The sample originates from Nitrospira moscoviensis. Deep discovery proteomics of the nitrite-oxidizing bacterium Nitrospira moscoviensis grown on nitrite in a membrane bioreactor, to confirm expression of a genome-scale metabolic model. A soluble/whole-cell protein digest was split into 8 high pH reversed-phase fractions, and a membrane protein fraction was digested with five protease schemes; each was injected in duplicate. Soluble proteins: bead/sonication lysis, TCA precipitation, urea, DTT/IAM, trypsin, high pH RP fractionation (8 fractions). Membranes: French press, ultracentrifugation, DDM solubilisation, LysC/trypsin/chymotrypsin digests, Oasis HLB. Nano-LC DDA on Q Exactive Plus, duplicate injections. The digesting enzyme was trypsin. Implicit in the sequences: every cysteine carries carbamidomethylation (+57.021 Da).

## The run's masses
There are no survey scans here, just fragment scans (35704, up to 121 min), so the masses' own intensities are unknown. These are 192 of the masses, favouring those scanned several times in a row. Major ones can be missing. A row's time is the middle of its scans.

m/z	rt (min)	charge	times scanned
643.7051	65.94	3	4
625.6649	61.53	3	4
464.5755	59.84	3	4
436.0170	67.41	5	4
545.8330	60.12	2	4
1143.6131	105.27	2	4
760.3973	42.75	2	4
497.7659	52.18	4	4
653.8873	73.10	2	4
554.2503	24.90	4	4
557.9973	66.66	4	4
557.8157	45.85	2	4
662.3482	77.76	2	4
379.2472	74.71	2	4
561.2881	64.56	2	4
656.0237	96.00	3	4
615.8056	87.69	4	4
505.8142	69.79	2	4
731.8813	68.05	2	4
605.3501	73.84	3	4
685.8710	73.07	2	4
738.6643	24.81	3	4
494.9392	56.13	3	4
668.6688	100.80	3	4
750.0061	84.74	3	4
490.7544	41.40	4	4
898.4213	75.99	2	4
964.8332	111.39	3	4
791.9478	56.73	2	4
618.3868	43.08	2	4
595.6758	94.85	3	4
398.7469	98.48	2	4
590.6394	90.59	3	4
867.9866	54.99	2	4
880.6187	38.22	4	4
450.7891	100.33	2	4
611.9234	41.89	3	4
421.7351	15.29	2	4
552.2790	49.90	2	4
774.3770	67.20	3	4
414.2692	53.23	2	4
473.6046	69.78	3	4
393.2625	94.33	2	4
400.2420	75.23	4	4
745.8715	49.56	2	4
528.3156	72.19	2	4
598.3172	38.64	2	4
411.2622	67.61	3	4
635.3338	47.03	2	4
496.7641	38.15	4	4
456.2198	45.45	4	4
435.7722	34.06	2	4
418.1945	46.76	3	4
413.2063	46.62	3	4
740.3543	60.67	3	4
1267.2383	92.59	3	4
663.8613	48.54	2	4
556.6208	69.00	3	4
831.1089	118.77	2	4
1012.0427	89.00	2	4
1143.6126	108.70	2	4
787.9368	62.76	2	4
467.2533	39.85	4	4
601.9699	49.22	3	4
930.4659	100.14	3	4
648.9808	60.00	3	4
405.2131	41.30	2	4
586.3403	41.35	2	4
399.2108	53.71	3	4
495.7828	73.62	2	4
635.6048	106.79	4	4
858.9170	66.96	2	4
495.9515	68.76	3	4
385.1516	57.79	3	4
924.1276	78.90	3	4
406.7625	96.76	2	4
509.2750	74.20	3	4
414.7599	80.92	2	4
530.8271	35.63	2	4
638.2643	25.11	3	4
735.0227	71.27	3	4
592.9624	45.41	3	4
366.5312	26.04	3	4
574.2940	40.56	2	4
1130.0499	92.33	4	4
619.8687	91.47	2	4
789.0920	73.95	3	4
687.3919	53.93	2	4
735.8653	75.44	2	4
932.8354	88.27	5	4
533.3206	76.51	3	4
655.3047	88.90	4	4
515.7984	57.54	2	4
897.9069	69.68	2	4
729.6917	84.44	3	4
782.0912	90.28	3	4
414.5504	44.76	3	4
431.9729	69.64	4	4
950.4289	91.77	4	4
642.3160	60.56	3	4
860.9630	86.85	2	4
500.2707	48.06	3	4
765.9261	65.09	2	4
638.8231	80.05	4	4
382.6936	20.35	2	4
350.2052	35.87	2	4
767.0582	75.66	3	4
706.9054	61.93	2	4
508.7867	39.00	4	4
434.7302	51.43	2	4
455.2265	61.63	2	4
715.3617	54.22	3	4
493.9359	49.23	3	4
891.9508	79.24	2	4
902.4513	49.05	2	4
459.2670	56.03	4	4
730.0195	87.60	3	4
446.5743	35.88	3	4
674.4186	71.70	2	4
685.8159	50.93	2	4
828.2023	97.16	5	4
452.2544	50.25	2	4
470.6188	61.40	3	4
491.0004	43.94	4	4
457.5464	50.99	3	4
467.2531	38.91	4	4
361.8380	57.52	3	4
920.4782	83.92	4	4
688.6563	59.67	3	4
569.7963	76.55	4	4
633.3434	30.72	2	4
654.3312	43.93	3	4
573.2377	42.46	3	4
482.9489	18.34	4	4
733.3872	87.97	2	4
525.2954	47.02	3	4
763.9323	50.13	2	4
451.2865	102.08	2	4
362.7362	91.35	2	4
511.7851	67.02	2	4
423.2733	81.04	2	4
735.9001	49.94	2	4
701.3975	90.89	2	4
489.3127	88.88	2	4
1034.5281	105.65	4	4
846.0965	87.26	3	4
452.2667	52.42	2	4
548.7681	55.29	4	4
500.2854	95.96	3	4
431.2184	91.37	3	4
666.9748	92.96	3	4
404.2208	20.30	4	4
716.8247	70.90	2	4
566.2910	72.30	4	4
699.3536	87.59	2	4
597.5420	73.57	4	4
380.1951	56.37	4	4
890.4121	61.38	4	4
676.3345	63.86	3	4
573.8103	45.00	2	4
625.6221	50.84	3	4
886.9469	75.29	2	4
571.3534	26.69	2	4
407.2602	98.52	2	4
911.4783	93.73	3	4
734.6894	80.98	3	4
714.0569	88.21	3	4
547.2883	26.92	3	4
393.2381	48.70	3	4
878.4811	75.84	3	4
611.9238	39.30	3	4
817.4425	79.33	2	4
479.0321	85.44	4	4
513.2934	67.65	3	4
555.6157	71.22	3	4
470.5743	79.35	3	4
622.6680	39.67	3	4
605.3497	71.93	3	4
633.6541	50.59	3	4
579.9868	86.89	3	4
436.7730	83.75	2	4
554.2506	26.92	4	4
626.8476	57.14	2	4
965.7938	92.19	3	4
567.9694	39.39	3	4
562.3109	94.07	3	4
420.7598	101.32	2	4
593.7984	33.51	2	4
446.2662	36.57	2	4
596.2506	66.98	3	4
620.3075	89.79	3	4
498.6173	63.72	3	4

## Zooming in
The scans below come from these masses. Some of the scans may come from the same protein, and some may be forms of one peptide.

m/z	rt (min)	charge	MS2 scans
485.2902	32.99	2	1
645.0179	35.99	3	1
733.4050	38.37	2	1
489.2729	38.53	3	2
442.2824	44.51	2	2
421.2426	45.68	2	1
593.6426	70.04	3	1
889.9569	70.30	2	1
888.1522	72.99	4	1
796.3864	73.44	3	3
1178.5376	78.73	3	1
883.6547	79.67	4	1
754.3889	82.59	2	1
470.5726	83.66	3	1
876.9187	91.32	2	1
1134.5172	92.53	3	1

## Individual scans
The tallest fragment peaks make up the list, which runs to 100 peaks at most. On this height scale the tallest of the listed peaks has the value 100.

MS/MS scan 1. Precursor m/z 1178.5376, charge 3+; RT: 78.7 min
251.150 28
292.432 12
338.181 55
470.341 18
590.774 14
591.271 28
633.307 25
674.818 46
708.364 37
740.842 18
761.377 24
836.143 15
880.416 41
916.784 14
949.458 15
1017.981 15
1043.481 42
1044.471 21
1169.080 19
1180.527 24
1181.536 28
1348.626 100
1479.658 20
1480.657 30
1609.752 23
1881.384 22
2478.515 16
Peak identities:
251.15	b2
338.18	b3
590.77	y10 2+
591.27	y10 2+ iso1
633.31	b6
674.82	y12 2+
708.36	y6
761.38	b7
880.42	y8
1017.98	b19-H2O 2+
1043.48	y9
1180.53	y10
1181.54	y10 iso1
1348.63	y12
1479.66	y13
1480.66	y13 iso1
Candidates:
#1 LHSSHAQLGATFEEATGWEMPAHYGDVAAEYR picked at isotope +2	0.90
From: Putative Aminomethyltransferase, glycine cleavage system T protein (NITMOv2_0944, A0A0K2G8U3)

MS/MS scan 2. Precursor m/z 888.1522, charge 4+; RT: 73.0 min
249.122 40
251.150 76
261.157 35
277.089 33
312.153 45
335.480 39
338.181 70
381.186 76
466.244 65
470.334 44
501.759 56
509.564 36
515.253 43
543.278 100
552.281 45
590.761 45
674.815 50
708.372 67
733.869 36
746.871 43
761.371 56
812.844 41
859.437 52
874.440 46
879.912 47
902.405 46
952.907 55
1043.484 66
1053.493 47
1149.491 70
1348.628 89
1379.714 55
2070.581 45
Peak identities:
249.12	int. TF
251.15	b2
338.18	b3
381.19	b7 2+
466.24	b9 2+
501.76	b10 2+
543.28	b11-H2O 2+
552.28	b11 2+
674.82	y12 2+
708.37	y6
761.37	b7
812.84	y14 2+
874.44	b8
1043.48	y9
1149.49	y20 2+
1348.63	y12
Candidates:
#1 LHSSHAQLGATFEEATGWEM[Oxidation]PAHYGDVAAEYR picked at isotope +2	0.80
#2 LHSSHAQLGATFEEATGW[Oxidation]EMPAHYGDVAAEYR picked at isotope +2	0.10
Localization is not certain.
From: Putative Aminomethyltransferase, glycine cleavage system T protein (NITMOv2_0944, A0A0K2G8U3)

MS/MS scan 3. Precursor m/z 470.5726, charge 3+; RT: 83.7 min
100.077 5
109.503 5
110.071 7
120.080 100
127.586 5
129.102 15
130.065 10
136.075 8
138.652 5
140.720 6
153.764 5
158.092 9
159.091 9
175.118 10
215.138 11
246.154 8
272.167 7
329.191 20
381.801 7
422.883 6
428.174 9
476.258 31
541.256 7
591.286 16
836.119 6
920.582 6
Peak identities:
120.08	Imm-F
158.09	y1-NH3
175.12	y1
215.14	int. TL
272.17	y2
329.19	y3
428.17	b4-H2O
476.26	y4
541.26	b5-H2O
591.29	y5
Candidates:
#1 TDQTLLFDFGPR	0.90
From: Putative Ribonuclease Z (NITMOv2_0470, A0A0K2G7H4)

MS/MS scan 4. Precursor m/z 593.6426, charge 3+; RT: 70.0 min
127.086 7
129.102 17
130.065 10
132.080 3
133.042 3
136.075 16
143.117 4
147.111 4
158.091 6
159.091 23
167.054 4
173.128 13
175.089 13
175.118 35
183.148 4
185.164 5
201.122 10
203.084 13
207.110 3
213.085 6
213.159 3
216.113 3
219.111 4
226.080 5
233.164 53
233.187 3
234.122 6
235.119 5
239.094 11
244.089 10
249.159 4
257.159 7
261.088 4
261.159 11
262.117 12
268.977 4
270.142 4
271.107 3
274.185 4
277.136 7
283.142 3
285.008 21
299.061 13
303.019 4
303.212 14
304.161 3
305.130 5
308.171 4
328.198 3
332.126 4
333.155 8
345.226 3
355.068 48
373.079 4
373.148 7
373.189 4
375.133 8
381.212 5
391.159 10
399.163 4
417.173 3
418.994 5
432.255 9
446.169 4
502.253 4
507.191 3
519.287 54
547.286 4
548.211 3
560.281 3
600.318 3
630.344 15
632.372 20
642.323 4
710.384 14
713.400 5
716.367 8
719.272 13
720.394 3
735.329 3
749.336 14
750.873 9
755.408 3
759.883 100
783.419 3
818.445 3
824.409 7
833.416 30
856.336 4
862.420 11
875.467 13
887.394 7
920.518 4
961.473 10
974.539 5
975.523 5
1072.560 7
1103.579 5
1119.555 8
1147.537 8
Peak identities:
158.09	y1-NH3
159.09	Imm-W
173.13	int. IS-CO
175.12	y1
201.12	int. IS
233.16	a2
257.16	y2-NH3
261.16	b2
274.19	y2
328.20	y3-NH3
345.23	y3
432.26	y4
519.29	y5
630.34	y11 2+
632.37	y6
716.37	y13 2+
750.87	y14-H2O 2+
759.88	y14 2+
818.45	y7
824.41	y15-H2O 2+
833.42	y15 2+
875.47	y8
961.47	b9
974.54	y9
1103.58	y10
Candidates:
#1 LFSGDREVGWISSAVR	0.99
From: Putative Aminomethyltransferase, glycine cleavage system T protein (NITMOv2_0944, A0A0K2G8U3)

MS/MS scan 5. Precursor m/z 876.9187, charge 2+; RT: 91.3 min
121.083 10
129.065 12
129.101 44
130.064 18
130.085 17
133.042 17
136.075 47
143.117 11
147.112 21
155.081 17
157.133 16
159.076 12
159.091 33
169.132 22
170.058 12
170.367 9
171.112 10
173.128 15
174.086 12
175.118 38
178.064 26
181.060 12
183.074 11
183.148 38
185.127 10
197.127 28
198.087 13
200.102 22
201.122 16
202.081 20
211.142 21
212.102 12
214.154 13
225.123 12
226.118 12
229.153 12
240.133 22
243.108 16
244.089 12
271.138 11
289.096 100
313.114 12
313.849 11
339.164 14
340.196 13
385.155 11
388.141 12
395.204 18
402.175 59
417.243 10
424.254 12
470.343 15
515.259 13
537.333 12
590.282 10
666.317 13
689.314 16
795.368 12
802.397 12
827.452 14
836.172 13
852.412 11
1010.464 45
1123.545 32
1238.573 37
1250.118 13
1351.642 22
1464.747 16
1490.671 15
Peak identities:
133.04	a1
136.08	Imm-Y
159.09	Imm-W
175.12	y1
289.10	b2
385.16	b3-NH3
395.20	y3
402.18	b3
515.26	b4
666.32	y6
852.41	y7
1010.46	y9
1123.55	y10
1238.57	y11
1351.64	y12
1464.75	y13
Candidates:
#1 CQLIDLGTWAAEGYR	0.99
From: DNA gyrase inhibitor YacG (yacG, A0A0K2GI93)

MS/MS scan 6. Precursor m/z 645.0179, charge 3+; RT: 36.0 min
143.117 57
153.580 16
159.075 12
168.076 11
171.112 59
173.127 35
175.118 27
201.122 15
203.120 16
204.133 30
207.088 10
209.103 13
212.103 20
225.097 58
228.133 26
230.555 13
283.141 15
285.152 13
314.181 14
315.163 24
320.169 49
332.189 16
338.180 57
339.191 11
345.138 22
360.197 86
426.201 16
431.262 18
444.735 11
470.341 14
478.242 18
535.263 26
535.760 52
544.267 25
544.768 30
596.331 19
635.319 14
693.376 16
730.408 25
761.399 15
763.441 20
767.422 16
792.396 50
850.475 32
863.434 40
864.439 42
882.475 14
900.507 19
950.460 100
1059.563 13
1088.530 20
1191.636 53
Peak identities:
143.12	a2
171.11	b2
204.13	y2
228.13	b3
285.15	int. VQG
314.18	y3-H2O
315.16	y3-NH3
332.19	y3
345.14	int. GTAD
431.26	y4
596.33	y12 2+
730.41	y7
767.42	y15 2+
900.51	y9
1191.64	y12
Candidates:
#1 VAGTADVKPGHGIVAEVQGK	0.90
From: Dioxygenase, ferredoxin subunit (NITMOv2_2064, A0A0K2GC00)
Probably mixed in: SLHSAFGLDQGR (2+, m/z 644.32): y1 175.12, b2 201.12, b3 338.18, y3 360.20, y7 792.40, y8 863.43, y9 950.46

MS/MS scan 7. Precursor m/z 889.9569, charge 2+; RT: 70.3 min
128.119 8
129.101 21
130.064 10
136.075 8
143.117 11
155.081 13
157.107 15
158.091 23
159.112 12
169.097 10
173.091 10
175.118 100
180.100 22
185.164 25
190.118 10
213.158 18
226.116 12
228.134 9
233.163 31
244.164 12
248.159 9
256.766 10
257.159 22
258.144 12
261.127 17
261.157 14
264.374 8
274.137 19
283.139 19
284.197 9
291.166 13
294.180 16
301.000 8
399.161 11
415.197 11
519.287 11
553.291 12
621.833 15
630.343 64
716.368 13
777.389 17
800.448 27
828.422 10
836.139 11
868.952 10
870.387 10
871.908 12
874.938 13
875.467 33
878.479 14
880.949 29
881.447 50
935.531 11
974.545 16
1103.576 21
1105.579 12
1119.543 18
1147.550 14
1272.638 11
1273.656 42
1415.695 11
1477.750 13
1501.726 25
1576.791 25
The same neutral mass as scan 4, at another charge and at about the same time. Shared peaks include scan 4's b2, y1, y5, y8, y9, y10, y11 2+ and y13 2+.
Peak identities:
157.11	y1-H2O
158.09	y1-NH3
175.12	y1
233.16	a2
257.16	y2-NH3
258.14	int. SAV
261.16	b2
519.29	y5
621.83	y11-NH3 2+
630.34	y11 2+
716.37	y13 2+
800.45	y7-H2O
875.47	y8
880.95	prec-H2O 2+
881.45	prec-NH3 2+
974.55	y9
1103.58	y10
1147.55	b10
1501.73	y14-NH3
Candidates:
#1 LFSGDREVGWISSAVR	0.99
From: Putative Aminomethyltransferase, glycine cleavage system T protein (NITMOv2_0944, A0A0K2G8U3)

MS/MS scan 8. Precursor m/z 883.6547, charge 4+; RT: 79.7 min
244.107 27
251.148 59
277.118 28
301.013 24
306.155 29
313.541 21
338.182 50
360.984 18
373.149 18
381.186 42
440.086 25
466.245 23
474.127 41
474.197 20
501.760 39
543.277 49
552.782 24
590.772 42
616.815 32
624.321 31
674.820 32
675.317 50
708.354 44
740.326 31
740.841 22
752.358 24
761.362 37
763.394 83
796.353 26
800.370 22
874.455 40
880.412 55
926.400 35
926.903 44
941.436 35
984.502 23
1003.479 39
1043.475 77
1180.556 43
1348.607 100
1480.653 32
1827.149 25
Peak identities:
244.11	int. GW
251.15	b2
277.12	int. FE
306.16	int. PAH
338.18	b3
373.15	int. GWE
381.19	b7 2+
466.25	b9 2+
474.20	int. TGWE
501.76	b10 2+
543.28	b11-H2O 2+
590.77	y10 2+
616.82	b12-H2O 2+
674.82	y12 2+
675.32	y18 3+
708.35	y6
740.33	y13 2+
761.36	b7
796.35	y14-NH3 2+
874.46	b8
880.41	y8
926.40	y16 2+
926.90	y16 2+ iso1
984.50	b10-H2O
1043.48	y9
1180.56	y10
1348.61	y12
Candidates:
#1 LHSSHAQLGATFEEATGWEMPAHYGDVAAEYR	0.90
From: Putative Aminomethyltransferase, glycine cleavage system T protein (NITMOv2_0944, A0A0K2G8U3)

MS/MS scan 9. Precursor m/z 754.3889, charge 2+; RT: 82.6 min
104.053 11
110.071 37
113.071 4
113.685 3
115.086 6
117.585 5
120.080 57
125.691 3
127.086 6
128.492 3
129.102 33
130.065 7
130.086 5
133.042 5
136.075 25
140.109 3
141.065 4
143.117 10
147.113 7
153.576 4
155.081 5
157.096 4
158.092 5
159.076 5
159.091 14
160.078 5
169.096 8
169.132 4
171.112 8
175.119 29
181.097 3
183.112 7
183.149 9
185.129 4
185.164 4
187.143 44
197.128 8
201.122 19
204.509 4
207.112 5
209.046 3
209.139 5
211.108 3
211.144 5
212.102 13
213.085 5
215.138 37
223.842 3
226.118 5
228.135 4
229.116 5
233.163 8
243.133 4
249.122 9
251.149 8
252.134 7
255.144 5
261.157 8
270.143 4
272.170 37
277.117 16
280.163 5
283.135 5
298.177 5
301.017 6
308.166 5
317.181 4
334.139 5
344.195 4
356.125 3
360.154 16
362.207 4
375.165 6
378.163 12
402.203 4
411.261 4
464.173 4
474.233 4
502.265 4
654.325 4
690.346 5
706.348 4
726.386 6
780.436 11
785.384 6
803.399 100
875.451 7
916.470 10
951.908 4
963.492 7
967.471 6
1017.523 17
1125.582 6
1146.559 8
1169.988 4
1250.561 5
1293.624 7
Peak identities:
120.08	Imm-F
127.09	int. PG-CO
155.08	int. PG
158.09	y1-NH3
175.12	y1
183.15	int. LP-CO
187.14	a2
197.13	b2-H2O
211.14	int. LP
215.14	b2
233.16	int. LF-CO
249.12	int. FT
255.14	y2-NH3
261.16	int. LF
272.17	y2
277.12	int. FE
344.20	b3-H2O
360.15	int. FET-H2O
362.21	b3
378.16	int. FET
402.20	y7 2+
502.27	y4
706.35	y6
785.38	y7-H2O
803.40	y7
916.47	y8
1017.52	y9
1146.56	y10
1293.62	y11
Candidates:
#1 TLFETLPGFTEPR	0.99
From: Putative Ribonuclease Z (NITMOv2_0470, A0A0K2G7H4)

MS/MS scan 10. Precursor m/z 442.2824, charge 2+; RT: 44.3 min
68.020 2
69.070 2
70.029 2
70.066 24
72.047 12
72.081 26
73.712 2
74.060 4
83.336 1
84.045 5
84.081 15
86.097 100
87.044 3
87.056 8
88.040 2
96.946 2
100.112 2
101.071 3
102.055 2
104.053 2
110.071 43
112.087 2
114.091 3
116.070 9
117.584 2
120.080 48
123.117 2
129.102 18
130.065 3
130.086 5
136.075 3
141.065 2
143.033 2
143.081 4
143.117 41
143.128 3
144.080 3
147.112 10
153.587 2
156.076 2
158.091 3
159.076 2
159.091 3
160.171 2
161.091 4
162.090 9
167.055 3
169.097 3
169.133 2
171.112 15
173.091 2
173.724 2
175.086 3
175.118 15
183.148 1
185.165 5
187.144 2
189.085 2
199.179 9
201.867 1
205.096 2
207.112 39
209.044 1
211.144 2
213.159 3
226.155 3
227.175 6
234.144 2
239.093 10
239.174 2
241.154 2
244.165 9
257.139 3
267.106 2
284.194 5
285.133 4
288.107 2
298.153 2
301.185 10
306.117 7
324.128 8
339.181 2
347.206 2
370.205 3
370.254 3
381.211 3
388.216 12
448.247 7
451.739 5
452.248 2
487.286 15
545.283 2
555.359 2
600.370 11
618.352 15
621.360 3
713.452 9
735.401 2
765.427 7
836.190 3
Peak identities:
70.07	Imm-P
72.08	Imm-V
84.08	Imm-K-NH3
86.10	Imm-L/I
129.10	y1-H2O
130.09	y1-NH3
143.12	a2
147.11	y1
171.11	b2
226.16	y2-H2O
244.17	y2
284.19	b3
301.19	y3
370.21	y4-H2O
388.22	y4
487.29	y5
600.37	y6
713.45	y7
Candidates:
#1 GLLLVSGPK	0.99
From: Putative Aminomethyltransferase, glycine cleavage system T protein (NITMOv2_0944, A0A0K2G8U3)

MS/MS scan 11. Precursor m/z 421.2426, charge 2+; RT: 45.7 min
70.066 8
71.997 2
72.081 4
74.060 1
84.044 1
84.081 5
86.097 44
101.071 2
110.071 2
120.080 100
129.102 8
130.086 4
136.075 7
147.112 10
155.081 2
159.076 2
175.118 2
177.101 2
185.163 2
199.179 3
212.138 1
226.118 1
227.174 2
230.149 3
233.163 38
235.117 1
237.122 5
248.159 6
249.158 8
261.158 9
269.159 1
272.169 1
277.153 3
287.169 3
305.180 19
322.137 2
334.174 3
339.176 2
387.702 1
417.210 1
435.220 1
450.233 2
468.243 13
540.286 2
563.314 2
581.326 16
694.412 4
Peak identities:
74.06	Imm-T
84.08	Imm-K-NH3
86.10	Imm-L/I
120.08	Imm-F
129.10	y1-H2O
130.09	y1-NH3
136.08	Imm-Y
147.11	y1
159.08	int. GT
199.18	int. LL-CO
227.17	int. LL
230.15	y2-H2O
233.16	a2
248.16	y2
249.16	int. LY-CO
261.16	b2
277.15	int. LY
287.17	y3-H2O
305.18	y3
322.14	int. YGT
334.17	int. LYG
435.22	int. LYGT
450.23	y4-H2O
468.24	y4
563.31	y5-H2O
581.33	y5
694.41	y6
Candidates:
#1 FLLYGTK	0.99
From: Putative Aminomethyltransferase, glycine cleavage system T protein (NITMOv2_0944, A0A0K2G8U3)

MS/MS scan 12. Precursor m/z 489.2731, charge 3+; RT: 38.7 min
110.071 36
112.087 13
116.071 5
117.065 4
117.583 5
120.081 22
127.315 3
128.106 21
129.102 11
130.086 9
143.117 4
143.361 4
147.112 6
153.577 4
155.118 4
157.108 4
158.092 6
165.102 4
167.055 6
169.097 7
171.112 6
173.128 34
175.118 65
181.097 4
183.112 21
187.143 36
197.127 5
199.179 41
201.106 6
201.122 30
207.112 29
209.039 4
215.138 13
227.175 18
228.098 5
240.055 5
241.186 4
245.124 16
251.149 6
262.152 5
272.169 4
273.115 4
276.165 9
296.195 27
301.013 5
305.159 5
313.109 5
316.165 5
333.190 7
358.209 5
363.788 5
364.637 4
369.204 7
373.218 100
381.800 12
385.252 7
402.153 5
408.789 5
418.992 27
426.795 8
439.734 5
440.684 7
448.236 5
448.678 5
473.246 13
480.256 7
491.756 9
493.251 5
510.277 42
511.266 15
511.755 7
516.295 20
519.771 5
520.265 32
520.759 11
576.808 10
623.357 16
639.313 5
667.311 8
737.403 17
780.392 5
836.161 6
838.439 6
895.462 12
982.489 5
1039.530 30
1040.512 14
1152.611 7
Peak identities:
110.07	Imm-H
112.09	Imm-R-NH3
143.12	int. LG-CO
157.11	y1-H2O
158.09	y1-NH3
171.11	int. LG
173.13	a2
175.12	y1
183.11	b2-H2O
187.14	int. TI-CO
197.13	int. TI-H2O
199.18	int. IL-CO
201.12	b2
215.14	int. TI
227.18	int. IL
251.15	int. LH
276.17	y2
296.20	b3-H2O
369.20	y6 2+
373.22	y3
448.24	y8 2+
491.76	y9 2+
493.25	y4-NH3
510.28	y4
511.27	y10-H2O 2+
511.76	y10-NH3 2+
520.27	y10 2+
576.81	y11 2+
623.36	y5
737.40	y6
838.44	y7
895.46	y8
982.49	y9
1039.53	y10
1152.61	y11
Candidates:
#1 VTILGSGTNLHPTR	0.99
From: Putative Ribonuclease Z (NITMOv2_0470, A0A0K2G7H4)

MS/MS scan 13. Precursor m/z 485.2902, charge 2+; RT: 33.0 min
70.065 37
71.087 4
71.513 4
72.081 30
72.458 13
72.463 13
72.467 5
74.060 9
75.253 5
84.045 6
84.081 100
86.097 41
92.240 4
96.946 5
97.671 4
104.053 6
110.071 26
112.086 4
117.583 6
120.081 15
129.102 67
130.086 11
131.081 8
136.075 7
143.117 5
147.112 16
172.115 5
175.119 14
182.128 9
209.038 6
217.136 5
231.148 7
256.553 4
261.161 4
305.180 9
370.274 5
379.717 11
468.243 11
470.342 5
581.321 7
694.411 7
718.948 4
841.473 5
Compared with scan 11, the neutral mass is about 128.10 Da heavier. The peaks in common include scan 11's y1, y3, y4, y5 and y6.
Peak identities:
74.06	Imm-T
84.08	Imm-K-NH3
86.10	Imm-L/I
120.08	Imm-F
129.10	y1-H2O
130.09	y1-NH3
136.08	Imm-Y
147.11	y1
305.18	y3
468.24	y4
581.32	y5
694.41	y6
841.47	y7
Candidates:
#1 KFLLYGTK	0.99
From: Putative Aminomethyltransferase, glycine cleavage system T protein (NITMOv2_0944, A0A0K2G8U3)

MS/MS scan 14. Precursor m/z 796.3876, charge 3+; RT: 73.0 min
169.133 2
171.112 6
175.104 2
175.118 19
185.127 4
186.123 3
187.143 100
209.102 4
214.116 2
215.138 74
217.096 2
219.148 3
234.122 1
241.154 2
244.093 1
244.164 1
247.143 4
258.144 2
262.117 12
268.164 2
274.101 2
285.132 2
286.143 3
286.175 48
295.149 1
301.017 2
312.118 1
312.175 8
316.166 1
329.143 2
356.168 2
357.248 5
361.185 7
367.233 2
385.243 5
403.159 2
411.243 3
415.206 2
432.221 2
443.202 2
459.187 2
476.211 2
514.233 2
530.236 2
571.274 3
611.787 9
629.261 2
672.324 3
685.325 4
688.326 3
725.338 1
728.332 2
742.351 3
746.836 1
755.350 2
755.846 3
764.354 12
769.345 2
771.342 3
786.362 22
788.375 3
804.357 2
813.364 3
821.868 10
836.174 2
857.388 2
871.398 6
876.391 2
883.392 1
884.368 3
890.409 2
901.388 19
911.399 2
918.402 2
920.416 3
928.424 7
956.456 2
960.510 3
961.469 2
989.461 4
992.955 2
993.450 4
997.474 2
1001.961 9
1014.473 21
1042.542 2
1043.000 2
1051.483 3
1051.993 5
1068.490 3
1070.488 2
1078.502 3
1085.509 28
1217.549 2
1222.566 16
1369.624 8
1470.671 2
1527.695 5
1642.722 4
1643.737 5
Peak identities:
171.11	int. AV
175.12	y1
185.13	int. LA
186.12	int. NV-CO
187.14	a2
209.10	int. HA
214.12	int. NV
215.14	b2
219.15	int. VF-CO
234.12	int. FN-CO
247.14	int. VF
262.12	int. FN
268.16	b3-H2O
274.10	int. DGT
285.13	int. FH
286.14	y4 2+
286.18	b3
295.15	y2-NH3
312.18	y2
329.14	int. NVD
356.17	int. FHA
357.25	a4
361.19	int. VFN
367.23	b4-H2O
385.24	b4
411.24	y3
432.22	int. AVFN
443.20	int. GTFH
476.21	int. FNVD
571.27	y4
611.79	y10 2+
672.32	y5
685.33	y11 2+
755.35	y13-H2O 2+
755.85	y13-NH3 2+
764.35	y13 2+
786.36	y6
821.87	y14 2+
871.40	y15 2+
884.37	y7-NH3
901.39	y7
928.42	y16 2+
992.96	y17-H2O 2+
993.45	y17-NH3 2+
1001.96	y17 2+
1014.47	y8
1051.48	y18 2+
1051.99	y18 2+ iso1
1068.49	y9-NH3
1078.50	y19-NH3 2+
1085.51	y9
1222.57	y10
1369.62	y11
1470.67	y12
1527.70	y13
1642.72	y14
1643.74	y14 iso1
Candidates:
#1 TLAVFNVDGTFHAIDNTCVHR	0.99
From: Dioxygenase, ferredoxin subunit (NITMOv2_2064, A0A0K2GC00)

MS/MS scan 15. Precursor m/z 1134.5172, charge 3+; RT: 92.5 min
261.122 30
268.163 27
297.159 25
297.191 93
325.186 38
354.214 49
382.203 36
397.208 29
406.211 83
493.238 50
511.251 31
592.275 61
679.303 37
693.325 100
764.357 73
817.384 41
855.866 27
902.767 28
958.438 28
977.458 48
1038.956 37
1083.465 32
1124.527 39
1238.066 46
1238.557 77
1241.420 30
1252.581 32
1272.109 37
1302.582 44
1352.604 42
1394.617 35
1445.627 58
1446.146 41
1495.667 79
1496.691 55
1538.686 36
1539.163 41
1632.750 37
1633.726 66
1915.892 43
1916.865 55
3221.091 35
Peak identities:
268.16	int. GPL
297.19	a4
325.19	b4
354.21	a5
382.20	b5
397.21	int. PLGE
406.21	y3
493.24	b6-H2O
511.25	b6
592.28	y5
679.30	b8-H2O
693.33	y6
764.36	y7
958.44	y16 2+
977.46	y9
1124.53	y10
1238.07	y22 2+
1238.56	y22 2+ iso1
1252.58	y11
1302.58	y23 2+
1495.67	y13
1632.75	y14
1915.89	y16
Candidates:
#1 GGPLGEGEVEGGVVSCPWHGWQFNVATGECVK picked at isotope +2	0.80
#2 GGPLGEGEVEGGVVSCPWHGWQ[Deamidated]FNVATGECVK picked at isotope +1	0.10
The extra dalton could be deamidation or an isotope peak.
From: Dioxygenase, ferredoxin subunit (NITMOv2_2064, A0A0K2GC00)

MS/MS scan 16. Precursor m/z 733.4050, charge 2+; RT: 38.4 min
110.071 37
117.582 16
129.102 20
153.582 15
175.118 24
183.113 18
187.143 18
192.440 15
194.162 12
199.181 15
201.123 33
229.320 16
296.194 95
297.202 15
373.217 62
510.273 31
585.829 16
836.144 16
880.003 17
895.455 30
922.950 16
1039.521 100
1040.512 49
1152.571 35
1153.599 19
The same neutral mass as scan 12, at another charge and at about the same time. Recurring here: that scan's b2, y1, y3, y4 and y10.
Peak identities:
110.07	Imm-H
175.12	y1
183.11	b2-H2O
201.12	b2
296.19	b3-H2O
373.22	y3
510.27	y4
1039.52	y10
Candidates:
#1 VTILGSGTNLHPTR	0.90
From: Putative Ribonuclease Z (NITMOv2_0470, A0A0K2G7H4)

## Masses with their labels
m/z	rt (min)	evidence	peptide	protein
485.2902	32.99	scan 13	KFLLYGTK	Putative Aminomethyltransferase, glycine cleavage system T protein (A0A0K2G8U3)
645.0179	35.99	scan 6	VAGTADVKPGHGIVAEVQGK	Dioxygenase, ferredoxin subunit (A0A0K2GC00)
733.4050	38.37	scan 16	VTILGSGTNLHPTR	Putative Ribonuclease Z (A0A0K2G7H4)
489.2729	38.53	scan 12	VTILGSGTNLHPTR	Putative Ribonuclease Z (A0A0K2G7H4)
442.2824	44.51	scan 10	GLLLVSGPK	Putative Aminomethyltransferase, glycine cleavage system T protein (A0A0K2G8U3)
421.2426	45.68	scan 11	FLLYGTK	Putative Aminomethyltransferase, glycine cleavage system T protein (A0A0K2G8U3)
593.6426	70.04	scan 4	LFSGDREVGWISSAVR	Putative Aminomethyltransferase, glycine cleavage system T protein (A0A0K2G8U3)
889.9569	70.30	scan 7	LFSGDREVGWISSAVR	Putative Aminomethyltransferase, glycine cleavage system T protein (A0A0K2G8U3)
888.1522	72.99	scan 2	LHSSHAQLGATFEEATGWEM[Oxidation]PAHYGDVAAEYR picked at isotope +2 (site uncertain)	Putative Aminomethyltransferase, glycine cleavage system T protein (A0A0K2G8U3)
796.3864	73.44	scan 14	TLAVFNVDGTFHAIDNTCVHR	Dioxygenase, ferredoxin subunit (A0A0K2GC00)
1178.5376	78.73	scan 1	LHSSHAQLGATFEEATGWEMPAHYGDVAAEYR picked at isotope +2	Putative Aminomethyltransferase, glycine cleavage system T protein (A0A0K2G8U3)
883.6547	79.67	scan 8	LHSSHAQLGATFEEATGWEMPAHYGDVAAEYR	Putative Aminomethyltransferase, glycine cleavage system T protein (A0A0K2G8U3)
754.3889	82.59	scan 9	TLFETLPGFTEPR	Putative Ribonuclease Z (A0A0K2G7H4)
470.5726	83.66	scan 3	TDQTLLFDFGPR	Putative Ribonuclease Z (A0A0K2G7H4)
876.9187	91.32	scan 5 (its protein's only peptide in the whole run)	CQLIDLGTWAAEGYR	yacG (rests on one peptide)
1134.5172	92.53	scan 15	GGPLGEGEVEGGVVSCPWHGWQFNVATGECVK picked at isotope +2 (uncertain)	Dioxygenase, ferredoxin subunit (A0A0K2GC00)

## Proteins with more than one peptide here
- Scans 1, 2, 4, 7, 8, 10, 11 and 13: 5 peptides of Putative Aminomethyltransferase, glycine cleavage system T protein (NITMOv2_0944, A0A0K2G8U3). These scans cover residues 20-51, 138-145, 156-164 and 316-331 of its 373 residues.
- Scans 3, 9, 12 and 16: 3 peptides of Putative Ribonuclease Z (NITMOv2_0470, A0A0K2G7H4). These scans cover residues 4-17, 26-37 and 103-115 of its 252 residues.
- Scans 6, 14 and 15: 3 peptides of Dioxygenase, ferredoxin subunit (NITMOv2_2064, A0A0K2GC00). These scans cover residues 7-79 of its 101 residues.